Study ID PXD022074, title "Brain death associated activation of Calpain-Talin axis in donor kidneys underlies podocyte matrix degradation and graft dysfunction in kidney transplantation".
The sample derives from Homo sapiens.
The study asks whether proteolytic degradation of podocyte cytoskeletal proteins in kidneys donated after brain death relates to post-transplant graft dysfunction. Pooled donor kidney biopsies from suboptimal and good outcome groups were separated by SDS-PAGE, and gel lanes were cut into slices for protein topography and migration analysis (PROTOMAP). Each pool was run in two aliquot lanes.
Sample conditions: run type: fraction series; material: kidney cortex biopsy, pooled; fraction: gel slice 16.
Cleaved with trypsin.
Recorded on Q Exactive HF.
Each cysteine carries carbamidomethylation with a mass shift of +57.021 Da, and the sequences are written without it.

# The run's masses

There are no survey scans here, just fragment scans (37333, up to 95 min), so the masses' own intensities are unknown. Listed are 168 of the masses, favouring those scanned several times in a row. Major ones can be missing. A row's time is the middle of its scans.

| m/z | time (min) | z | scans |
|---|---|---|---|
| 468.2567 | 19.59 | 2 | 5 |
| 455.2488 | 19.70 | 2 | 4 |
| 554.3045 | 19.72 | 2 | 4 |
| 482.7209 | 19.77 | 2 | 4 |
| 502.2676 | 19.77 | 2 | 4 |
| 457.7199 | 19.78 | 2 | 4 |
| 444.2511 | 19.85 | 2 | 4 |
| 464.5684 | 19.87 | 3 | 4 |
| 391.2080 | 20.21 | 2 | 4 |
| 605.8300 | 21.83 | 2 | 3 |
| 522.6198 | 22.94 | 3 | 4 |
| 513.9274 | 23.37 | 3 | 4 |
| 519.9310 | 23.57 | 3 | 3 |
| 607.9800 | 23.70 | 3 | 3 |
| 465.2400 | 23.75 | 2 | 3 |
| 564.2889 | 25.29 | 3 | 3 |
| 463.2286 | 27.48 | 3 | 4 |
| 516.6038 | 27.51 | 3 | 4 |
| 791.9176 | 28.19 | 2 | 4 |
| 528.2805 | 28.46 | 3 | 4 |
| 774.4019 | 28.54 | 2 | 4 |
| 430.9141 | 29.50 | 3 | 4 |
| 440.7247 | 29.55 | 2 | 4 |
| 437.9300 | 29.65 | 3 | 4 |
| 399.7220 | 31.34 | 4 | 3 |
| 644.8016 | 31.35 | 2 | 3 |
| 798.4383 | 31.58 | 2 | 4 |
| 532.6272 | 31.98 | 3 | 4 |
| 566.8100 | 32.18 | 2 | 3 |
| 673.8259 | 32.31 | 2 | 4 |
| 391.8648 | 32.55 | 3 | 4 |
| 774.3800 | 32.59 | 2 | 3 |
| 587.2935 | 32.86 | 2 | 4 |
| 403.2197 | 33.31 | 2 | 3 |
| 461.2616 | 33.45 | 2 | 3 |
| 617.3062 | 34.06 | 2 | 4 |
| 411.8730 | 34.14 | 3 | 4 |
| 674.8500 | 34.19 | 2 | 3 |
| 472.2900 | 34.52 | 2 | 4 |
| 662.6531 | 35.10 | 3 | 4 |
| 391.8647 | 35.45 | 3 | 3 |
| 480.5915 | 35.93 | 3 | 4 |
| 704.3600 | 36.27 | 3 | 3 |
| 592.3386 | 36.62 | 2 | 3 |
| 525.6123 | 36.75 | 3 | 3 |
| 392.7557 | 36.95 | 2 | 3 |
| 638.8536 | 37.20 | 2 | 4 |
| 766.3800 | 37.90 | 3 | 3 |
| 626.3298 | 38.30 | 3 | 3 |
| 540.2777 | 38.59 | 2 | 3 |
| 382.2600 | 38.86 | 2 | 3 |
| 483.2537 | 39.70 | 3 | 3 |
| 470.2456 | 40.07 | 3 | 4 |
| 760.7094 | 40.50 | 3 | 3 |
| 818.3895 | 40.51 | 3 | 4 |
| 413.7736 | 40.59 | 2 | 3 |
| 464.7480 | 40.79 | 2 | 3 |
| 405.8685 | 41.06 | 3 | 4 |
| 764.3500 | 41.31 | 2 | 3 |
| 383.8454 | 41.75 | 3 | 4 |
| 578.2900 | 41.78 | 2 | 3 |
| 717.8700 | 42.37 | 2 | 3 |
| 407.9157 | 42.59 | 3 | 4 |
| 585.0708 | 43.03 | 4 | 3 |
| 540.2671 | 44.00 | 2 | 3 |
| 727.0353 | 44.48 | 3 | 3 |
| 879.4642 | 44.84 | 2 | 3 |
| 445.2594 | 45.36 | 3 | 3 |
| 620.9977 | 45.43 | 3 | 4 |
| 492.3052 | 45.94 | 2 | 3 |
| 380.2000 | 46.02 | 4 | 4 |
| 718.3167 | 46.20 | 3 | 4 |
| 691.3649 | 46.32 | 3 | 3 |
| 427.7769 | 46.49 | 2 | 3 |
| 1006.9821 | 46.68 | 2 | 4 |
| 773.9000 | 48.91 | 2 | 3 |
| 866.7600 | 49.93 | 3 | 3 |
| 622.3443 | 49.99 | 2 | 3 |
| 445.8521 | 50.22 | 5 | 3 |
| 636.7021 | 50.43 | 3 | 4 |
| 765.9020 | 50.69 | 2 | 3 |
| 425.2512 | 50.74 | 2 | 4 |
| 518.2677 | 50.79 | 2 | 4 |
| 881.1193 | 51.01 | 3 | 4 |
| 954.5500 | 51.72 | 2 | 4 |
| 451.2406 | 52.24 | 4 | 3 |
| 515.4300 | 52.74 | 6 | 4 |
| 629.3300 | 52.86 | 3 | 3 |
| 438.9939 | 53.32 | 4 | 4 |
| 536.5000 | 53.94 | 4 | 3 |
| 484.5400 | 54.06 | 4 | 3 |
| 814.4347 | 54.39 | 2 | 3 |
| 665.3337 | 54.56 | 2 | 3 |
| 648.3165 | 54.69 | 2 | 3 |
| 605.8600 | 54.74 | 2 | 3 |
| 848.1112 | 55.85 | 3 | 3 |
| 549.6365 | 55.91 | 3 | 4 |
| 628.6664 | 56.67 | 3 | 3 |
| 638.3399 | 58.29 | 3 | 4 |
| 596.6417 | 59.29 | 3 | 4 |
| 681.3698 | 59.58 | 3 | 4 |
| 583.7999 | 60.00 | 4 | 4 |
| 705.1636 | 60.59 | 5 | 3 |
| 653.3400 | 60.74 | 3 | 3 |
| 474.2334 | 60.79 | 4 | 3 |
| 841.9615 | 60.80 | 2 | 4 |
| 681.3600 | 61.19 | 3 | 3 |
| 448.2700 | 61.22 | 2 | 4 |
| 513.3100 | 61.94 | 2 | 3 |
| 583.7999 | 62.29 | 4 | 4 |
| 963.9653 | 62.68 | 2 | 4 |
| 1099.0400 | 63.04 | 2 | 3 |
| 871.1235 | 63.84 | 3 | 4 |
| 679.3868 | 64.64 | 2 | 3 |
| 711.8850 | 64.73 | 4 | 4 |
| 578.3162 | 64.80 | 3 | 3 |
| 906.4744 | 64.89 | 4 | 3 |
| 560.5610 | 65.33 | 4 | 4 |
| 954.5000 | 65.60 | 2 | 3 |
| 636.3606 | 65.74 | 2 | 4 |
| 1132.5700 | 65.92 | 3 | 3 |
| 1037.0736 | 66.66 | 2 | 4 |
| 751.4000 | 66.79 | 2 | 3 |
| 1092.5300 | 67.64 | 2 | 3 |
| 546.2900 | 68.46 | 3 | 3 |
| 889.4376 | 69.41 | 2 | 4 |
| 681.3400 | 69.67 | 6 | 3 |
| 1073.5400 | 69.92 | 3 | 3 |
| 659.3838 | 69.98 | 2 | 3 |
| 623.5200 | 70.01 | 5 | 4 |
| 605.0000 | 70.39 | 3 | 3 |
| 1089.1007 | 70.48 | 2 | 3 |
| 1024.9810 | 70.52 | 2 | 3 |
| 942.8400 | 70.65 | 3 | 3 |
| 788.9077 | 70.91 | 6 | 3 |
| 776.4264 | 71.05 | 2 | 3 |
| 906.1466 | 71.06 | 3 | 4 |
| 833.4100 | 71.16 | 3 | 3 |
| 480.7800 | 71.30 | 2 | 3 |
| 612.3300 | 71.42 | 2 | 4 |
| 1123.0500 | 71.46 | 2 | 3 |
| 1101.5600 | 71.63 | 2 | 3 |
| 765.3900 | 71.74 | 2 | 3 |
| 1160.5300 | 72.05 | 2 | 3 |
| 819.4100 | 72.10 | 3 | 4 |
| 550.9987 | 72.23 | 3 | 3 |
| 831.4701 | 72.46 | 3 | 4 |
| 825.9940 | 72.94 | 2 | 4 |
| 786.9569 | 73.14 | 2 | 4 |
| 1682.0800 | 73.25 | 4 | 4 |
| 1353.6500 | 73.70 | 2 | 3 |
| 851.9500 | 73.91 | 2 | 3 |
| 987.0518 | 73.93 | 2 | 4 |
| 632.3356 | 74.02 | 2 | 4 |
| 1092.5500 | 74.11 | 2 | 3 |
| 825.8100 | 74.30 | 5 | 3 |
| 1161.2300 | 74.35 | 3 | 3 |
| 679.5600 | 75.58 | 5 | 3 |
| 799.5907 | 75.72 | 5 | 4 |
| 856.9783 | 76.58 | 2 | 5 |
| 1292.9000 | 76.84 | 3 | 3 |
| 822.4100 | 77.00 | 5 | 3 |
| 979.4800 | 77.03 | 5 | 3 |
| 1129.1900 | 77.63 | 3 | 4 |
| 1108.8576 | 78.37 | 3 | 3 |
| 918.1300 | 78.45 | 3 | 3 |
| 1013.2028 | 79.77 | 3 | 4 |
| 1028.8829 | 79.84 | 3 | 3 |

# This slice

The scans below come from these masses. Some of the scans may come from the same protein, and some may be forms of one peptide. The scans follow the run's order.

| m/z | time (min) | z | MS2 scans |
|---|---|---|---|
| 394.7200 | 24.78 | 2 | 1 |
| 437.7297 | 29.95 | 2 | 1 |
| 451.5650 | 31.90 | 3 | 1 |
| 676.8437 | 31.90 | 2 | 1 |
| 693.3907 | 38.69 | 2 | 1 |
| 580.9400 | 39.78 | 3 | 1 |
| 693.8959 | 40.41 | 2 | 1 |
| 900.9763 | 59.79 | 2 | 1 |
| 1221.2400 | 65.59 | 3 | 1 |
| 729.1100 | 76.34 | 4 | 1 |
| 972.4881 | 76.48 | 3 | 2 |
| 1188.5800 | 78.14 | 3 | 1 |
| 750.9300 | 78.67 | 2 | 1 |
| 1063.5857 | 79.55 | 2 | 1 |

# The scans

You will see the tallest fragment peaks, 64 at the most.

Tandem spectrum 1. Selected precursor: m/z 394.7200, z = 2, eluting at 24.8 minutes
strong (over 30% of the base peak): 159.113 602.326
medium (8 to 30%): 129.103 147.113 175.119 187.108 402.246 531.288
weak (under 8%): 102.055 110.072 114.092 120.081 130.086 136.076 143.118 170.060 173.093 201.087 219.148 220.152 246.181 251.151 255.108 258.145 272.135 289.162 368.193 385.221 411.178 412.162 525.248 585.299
Matched peaks:
175.119 → y1 +R
289.162 → y2 +N
402.246 → y3 +I
531.288 → y4 +E
602.326 → y5 +A
187.108 → b2 +SV
258.145 → b3 +A
272.135 → y2-NH3
385.221 → y3-NH3
585.299 → y5-NH3
159.113 → a2
173.093 → int(AE-CO)
201.087 → int(AE)
102.055 → immonium E
Ranked matches:
1. SVAEINR (prob. 90%)
Protein: 2-Hydroxyacid oxidase 2 (HAO2, Q9NYQ3)

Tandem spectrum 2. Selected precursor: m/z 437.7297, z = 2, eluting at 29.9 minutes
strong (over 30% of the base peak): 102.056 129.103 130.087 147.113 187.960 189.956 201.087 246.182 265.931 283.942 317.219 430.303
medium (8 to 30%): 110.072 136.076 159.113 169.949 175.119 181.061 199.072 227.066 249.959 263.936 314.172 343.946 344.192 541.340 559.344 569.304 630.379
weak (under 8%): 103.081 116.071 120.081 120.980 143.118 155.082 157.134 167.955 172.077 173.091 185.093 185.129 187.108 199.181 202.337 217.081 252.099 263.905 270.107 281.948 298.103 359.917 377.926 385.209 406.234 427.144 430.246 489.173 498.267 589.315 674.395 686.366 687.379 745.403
Matched peaks:
147.113 → y1 +K
246.182 → y2 +V
317.219 → y3 +A
430.303 → y4 +L
559.344 → y5 +E
630.379 → y6 +A
745.403 → y7 +D
129.103 → y1-H2O
130.087 → y1-NH3
541.340 → y5-H2O
227.066 → b2-H2O
298.103 → b3-H2O
427.144 → b4-H2O
102.056 → a1
217.081 → a2
314.172 → int(AEL)
385.209 → int(AELA)
Ranked matches:
1. EDAELAVK (prob. 99%)
Protein: 2-Hydroxyacid oxidase 2 (HAO2, Q9NYQ3)

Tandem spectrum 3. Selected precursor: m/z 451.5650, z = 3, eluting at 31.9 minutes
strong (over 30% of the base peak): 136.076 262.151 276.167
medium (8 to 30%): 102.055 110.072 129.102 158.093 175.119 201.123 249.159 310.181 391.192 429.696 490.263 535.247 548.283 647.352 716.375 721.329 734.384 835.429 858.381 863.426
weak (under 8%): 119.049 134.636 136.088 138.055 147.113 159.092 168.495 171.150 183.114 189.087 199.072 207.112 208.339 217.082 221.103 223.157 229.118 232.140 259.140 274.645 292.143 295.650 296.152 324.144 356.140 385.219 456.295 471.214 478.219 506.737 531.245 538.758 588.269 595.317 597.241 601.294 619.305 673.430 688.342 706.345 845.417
Matched peaks:
175.119 → y1 +R
276.167 → y2 +T
391.192 → y3 +D
490.263 → y4 +V
619.305 → y5 +E
595.317 → y10++
548.283 → b4
274.645 → b4++
647.352 → b5 +V
734.384 → b6 +S
863.426 → b7 +E
158.093 → y1-NH3
601.294 → y5-H2O
716.375 → b6-H2O
845.417 → b7-H2O
249.159 → a2
835.429 → a7
189.087 → int(SE-CO)
199.072 → int(SE-H2O)
201.123 → int(EV-CO)
217.082 → int(SE)
229.118 → int(EV)
385.219 → int(LRD)
102.055 → immonium E
136.076 → immonium Y
Ranked matches:
1. YLRDVSEVDTR (prob. 99%)
Protein: 2-Hydroxyacid oxidase 2 (HAO2, Q9NYQ3)

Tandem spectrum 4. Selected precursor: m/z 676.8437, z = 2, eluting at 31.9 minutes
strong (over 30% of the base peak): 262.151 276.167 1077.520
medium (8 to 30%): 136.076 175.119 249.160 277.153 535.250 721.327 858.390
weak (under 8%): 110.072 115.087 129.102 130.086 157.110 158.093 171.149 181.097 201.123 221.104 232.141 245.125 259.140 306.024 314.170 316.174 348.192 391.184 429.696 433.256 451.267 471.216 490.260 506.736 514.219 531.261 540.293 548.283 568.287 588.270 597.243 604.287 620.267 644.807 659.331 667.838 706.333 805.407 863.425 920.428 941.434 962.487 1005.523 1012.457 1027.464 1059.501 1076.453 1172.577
The same neutral mass as scan 3, at another charge and at about the same time. The peaks in common include scan 3's b4, b7, y1, y2 and y4.
Matched peaks:
175.119 → y1 +R
276.167 → y2 +T
490.260 → y4 +VD
706.333 → y6 +SE
805.407 → y7 +V
920.428 → y8 +D
277.153 → b2 +YL
433.256 → b3 +R
548.283 → b4 +D
863.425 → b7 +VSE
962.487 → b8 +V
1077.520 → b9 +D
157.110 → y1-H2O
158.093 → y1-NH3
1172.577 → y10-NH3
259.140 → b2-H2O
531.261 → b4-NH3
1059.501 → b9-H2O
249.160 → a2
667.838 → parent-H2O++
136.076 → immonium Y
Ranked matches:
1. YLRDVSEVDTR (prob. 99%)
Protein: 2-Hydroxyacid oxidase 2 (HAO2, Q9NYQ3)
Likely co-fragmented peptide: IYAM(+15.99)HWGTDSR/2 at m/z 676.81, with y2 262.151, b3 348.192, y5 535.250, y6 721.327, y7 858.390, y9 1076.453

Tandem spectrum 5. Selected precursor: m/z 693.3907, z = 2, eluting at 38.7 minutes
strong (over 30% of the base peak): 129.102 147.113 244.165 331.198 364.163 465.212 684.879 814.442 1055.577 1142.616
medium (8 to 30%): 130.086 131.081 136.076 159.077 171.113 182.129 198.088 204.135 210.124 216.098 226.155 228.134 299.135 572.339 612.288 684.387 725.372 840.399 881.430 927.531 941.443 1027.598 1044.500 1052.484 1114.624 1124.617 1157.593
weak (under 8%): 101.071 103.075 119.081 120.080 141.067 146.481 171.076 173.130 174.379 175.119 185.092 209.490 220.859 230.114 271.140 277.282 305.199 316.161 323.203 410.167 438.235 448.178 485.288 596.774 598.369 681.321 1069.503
Matched peaks:
147.113 → y1 +K
244.165 → y2 +P
331.198 → y3 +S
572.339 → y5 +LQ
485.288 → b4
598.369 → b5 +L
814.442 → b7 +TD
927.531 → b8 +L
1055.577 → b9 +Q
1142.616 → b10 +S
129.102 → y1-H2O
130.086 → y1-NH3
226.155 → y2-H2O
1124.617 → b10-H2O
1114.624 → a10
684.387 → parent-H2O++
684.879 → parent-NH3++
185.092 → int(SP)
198.088 → int(QS-H2O)
216.098 → int(QS)
228.134 → int(NL)
101.071 → immonium Q
Ranked matches:
1. RNLTLTDLQSPK (prob. 99%)
Protein: 2-Hydroxyacid oxidase 2 (HAO2, Q9NYQ3)

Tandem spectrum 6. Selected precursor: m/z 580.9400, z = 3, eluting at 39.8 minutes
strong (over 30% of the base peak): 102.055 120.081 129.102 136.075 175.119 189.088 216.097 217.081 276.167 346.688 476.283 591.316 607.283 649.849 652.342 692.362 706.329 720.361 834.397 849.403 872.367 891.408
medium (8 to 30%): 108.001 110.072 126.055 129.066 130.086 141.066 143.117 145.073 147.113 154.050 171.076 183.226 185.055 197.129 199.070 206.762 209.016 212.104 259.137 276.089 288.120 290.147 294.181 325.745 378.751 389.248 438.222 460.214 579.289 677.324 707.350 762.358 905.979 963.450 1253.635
Matched peaks:
175.119 → y1 +R
276.167 → y2 +T
389.248 → y3 +I
476.283 → y4 +S
591.316 → y5 +D
706.329 → y6 +D
834.397 → y8 +GA
891.408 → y9 +G
189.088 → b2 +ST
460.214 → b4 +RD
607.283 → b5 +F
720.361 → b6 +I
849.403 → b7 +E
963.450 → b9 +GG
259.137 → y2-NH3
171.076 → b2-H2O
579.289 → a5
129.066 → int(GA)
102.055 → immonium E
120.081 → immonium F
Ranked matches:
1. STRDFIEGGADDSITR as its M+1 isotope (prob. 99%)
Protein: 2-Hydroxyacid oxidase 2 (HAO2, Q9NYQ3)

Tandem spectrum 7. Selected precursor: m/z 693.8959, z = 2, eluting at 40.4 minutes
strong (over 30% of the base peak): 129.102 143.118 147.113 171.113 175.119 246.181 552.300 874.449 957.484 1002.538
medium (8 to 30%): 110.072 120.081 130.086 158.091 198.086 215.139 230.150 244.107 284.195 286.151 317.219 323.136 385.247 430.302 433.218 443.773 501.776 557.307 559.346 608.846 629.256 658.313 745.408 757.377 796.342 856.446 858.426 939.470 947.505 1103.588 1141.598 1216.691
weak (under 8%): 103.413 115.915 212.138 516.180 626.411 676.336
Against scan 2, the neutral mass is about 512.33 Da heavier. Recurring here: scan 2's y1, y2, y3, y4, y5 and y7.
Matched peaks:
147.113 → y1 +K
246.181 → y2 +V
317.219 → y3 +A
430.302 → y4 +L
559.346 → y5 +E
745.408 → y7 +DA
874.449 → y8 +E
1002.538 → y9 +K
501.776 → y9++
1103.588 → y10 +T
552.300 → y10++
1216.691 → y11 +L
608.846 → y11++
171.113 → b2 +GI
284.195 → b3 +L
385.247 → b4 +T
957.484 → b9
1141.598 → b11 +LA
129.102 → y1-H2O
130.086 → y1-NH3
856.446 → y8-H2O
939.470 → b9-H2O
143.118 → a2
212.138 → int(TK-H2O)
215.139 → int(LT)
230.150 → int(TK)
Ranked matches:
1. GILTKEDAELAVK (prob. 99%)
Protein: 2-Hydroxyacid oxidase 2 (HAO2, Q9NYQ3)

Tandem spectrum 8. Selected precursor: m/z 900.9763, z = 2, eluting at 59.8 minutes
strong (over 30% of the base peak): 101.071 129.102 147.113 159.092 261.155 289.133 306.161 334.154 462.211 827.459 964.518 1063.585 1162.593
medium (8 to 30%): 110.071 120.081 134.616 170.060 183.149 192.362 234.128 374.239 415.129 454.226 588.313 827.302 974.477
Matched peaks:
147.113 → y1 +K
261.155 → y2 +N
374.239 → y3 +L
827.459 → y7
964.518 → y8 +H
1063.585 → y9 +V
334.154 → b2 +WF
462.211 → b3 +Q
974.477 → b7
129.102 → y1-H2O
306.161 → a2
454.226 → int(PDLQ)
101.071 → immonium Q
110.071 → immonium H
120.081 → immonium F
159.092 → immonium W
Ranked matches:
1. WFQLYVHPDLQLNK (prob. 99%)
Protein: 2-Hydroxyacid oxidase 2 (HAO2, Q9NYQ3)

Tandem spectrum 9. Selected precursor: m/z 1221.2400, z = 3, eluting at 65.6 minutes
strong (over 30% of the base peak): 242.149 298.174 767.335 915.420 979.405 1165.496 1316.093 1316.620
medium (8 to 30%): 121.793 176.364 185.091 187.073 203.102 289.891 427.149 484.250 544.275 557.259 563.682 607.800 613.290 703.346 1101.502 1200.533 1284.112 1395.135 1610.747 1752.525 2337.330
Matched peaks:
767.335 → y7
979.405 → y9 +PD
1165.496 → y10 +W
1316.093 → y23++
1395.135 → y25++ +SA
203.102 → b2 +TT
1284.112 → y23-CH4SO++
185.091 → b2-H2O
298.174 → b3-H2O
613.290 → b6-NH3
242.149 → int(IQ)
Ranked matches:
1. TTIQGEEISAPICIAPTGFHCLVWPDGEM(+15.99)STAR as its M+1 isotope (prob. 50%)
2. TTIQ(+0.98)GEEISAPICIAPTGFHCLVWPDGEM(+15.99)STAR (prob. 10%)
The 1 Da shift has two readings: isotope or deamidation.
Protein: 2-Hydroxyacid oxidase 2 (HAO2, Q9NYQ3), if the peptide is right

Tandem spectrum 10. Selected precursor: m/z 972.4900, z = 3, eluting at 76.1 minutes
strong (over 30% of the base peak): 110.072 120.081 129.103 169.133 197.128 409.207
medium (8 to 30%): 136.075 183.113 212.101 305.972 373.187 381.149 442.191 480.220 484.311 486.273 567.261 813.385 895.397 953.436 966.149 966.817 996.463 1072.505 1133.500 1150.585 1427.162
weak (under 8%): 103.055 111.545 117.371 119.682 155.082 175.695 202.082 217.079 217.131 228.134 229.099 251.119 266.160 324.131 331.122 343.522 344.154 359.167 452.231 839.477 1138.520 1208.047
Matched peaks:
895.397 → y8
996.463 → y9 +T
1133.500 → y10 +H
567.261 → y10++
324.131 → b3 +GEH
381.149 → b4 +G
480.220 → b5 +V
966.149 → parent-NH3+++
110.072 → immonium H
120.081 → immonium F
Ranked matches:
1. GEHGVKEVLNILTNEFHTSMALTGCR as its M+2 isotope (prob. 55%)
Protein: 2-Hydroxyacid oxidase 2 (HAO2, Q9NYQ3), if the peptide is right

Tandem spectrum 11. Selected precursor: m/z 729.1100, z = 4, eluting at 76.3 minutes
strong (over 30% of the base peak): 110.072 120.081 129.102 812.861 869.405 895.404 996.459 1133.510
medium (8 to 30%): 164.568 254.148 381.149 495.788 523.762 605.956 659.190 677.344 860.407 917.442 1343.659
Matched peaks:
677.344 → y6
895.404 → y8 +SM
996.459 → y9 +T
1133.510 → y10 +H
812.861 → y14++
869.405 → y15++ +L
381.149 → b4
860.407 → y15-H2O++
917.442 → y16-NH3++
523.762 → b10-NH3++
110.072 → immonium H
120.081 → immonium F
Ranked matches:
1. GEHGVKEVLNILTNEFHTSMALTGCR (prob. 90%)
Protein: 2-Hydroxyacid oxidase 2 (HAO2, Q9NYQ3)

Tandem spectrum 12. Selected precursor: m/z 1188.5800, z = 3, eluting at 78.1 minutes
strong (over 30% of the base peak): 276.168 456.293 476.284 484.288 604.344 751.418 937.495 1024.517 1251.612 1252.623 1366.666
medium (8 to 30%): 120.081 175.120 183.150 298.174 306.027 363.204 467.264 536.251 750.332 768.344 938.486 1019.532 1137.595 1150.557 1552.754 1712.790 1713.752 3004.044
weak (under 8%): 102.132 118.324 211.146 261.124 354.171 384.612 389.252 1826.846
Matched peaks:
175.120 → y1 +R
276.168 → y2 +T
389.252 → y3 +I
476.284 → y4 +S
604.344 → y5 +Q
751.418 → y6 +F
937.495 → y7 +W
1024.517 → y8 +S
1137.595 → y9 +L
1252.623 → y10 +D
1366.666 → y11 +N
1552.754 → y12 +W
1712.790 → y13 +C
484.288 → b5
1019.532 → b9
1150.557 → b10 +M
1251.612 → b11 +T
354.171 → b4-NH3
467.264 → b5-NH3
456.293 → a5
183.150 → int(IP-CO)
211.146 → int(IP)
261.124 → int(PY)
298.174 → int(PIS)
536.251 → int(PYFQ)
768.344 → int(PYFQMT)
120.081 → immonium F
Ranked matches:
1. KGNAIPYFQMTPISTSLCWNDLSWFQSITR as its M+2 isotope (prob. 99%)
Protein: 2-Hydroxyacid oxidase 2 (HAO2, Q9NYQ3)

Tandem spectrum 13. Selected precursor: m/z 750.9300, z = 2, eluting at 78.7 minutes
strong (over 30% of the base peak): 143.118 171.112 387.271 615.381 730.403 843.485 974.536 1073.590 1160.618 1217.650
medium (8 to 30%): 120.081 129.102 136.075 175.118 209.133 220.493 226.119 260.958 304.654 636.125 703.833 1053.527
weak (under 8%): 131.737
Matched peaks:
175.118 → y1 +R
387.271 → y3 +VL
615.381 → y5 +LD
730.403 → y6 +D
843.485 → y7 +L
974.536 → y8 +M
1073.590 → y9 +V
1160.618 → y10 +S
1217.650 → y11 +G
171.112 → b2 +GL
143.118 → a2
Ranked matches:
1. GLLGSVMLDLDVLR (prob. 99%)
Protein: Mitochondrial ribosome-associated GTPase 1 (MTG1, Q9BT17)

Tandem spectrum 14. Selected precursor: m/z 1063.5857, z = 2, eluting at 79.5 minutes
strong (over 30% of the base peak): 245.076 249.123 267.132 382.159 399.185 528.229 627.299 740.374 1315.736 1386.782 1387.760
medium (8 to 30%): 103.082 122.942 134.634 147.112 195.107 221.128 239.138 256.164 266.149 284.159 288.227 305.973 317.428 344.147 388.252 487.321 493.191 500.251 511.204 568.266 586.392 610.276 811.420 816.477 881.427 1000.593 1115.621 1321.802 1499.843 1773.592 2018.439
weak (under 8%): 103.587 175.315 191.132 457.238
Matched peaks:
147.112 → y1 +K
388.252 → y4 +AAV
487.321 → y5 +V
586.392 → y6 +V
816.477 → y8 +TE
1000.593 → y10 +AL
1115.621 → y11 +D
1315.736 → y13 +SI
1386.782 → y14 +A
1499.843 → y15 +L
284.159 → b2 +(+42.01)-QL
399.185 → b3 +D
528.229 → b4 +E
627.299 → b5 +V
740.374 → b6 +L
811.420 → b7 +A
266.149 → b2-H2O
267.132 → b2-NH3
382.159 → b3-NH3
511.204 → b4-NH3
610.276 → b5-NH3
881.427 → b8-NH3
256.164 → a2
245.076 → int(DE)
Ranked matches:
1. (+42.01)-QLDEVLASIDALTEVVAAVK (prob. 70%)
Protein: 2-Hydroxyacid oxidase 2 (HAO2, Q9NYQ3), if the peptide is right

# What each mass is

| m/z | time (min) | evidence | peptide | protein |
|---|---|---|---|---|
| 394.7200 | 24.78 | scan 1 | SVAEINR | HAO2 |
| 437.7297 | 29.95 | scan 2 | EDAELAVK | HAO2 |
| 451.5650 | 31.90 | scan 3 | YLRDVSEVDTR | HAO2 |
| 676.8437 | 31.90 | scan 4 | YLRDVSEVDTR | HAO2 |
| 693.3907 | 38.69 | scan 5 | RNLTLTDLQSPK | HAO2 |
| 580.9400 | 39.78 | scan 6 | STRDFIEGGADDSITR as its M+1 isotope | HAO2 |
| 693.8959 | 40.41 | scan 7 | GILTKEDAELAVK | HAO2 |
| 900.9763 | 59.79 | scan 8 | WFQLYVHPDLQLNK | HAO2 |
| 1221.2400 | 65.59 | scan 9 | TTIQGEEISAPICIAPTGFHCLVWPDGEM(+15.99)STAR as its M+1 isotope (only a guess) | HAO2, if the peptide is right |
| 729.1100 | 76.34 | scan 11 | GEHGVKEVLNILTNEFHTSMALTGCR | HAO2 |
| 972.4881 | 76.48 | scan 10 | GEHGVKEVLNILTNEFHTSMALTGCR as its M+2 isotope (uncertain) | HAO2, if the peptide is right |
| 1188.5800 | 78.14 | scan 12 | KGNAIPYFQMTPISTSLCWNDLSWFQSITR as its M+2 isotope | HAO2 |
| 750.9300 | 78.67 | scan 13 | GLLGSVMLDLDVLR | MTG1 |
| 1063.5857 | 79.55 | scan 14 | (+42.01)-QLDEVLASIDALTEVVAAVK (uncertain) | HAO2, if the peptide is right |

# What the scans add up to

- Scans 1, 2, 3, 4, 5, 6, 7, 8, 11 and 12: 9 peptides of 2-Hydroxyacid oxidase 2 (HAO2, Q9NYQ3). These scans cover residues 20-35, 51-61, 126-139, 175-216, 223-235 and 311-343 of its 351 residues. Scans 9, 10 and 14 may belong here too.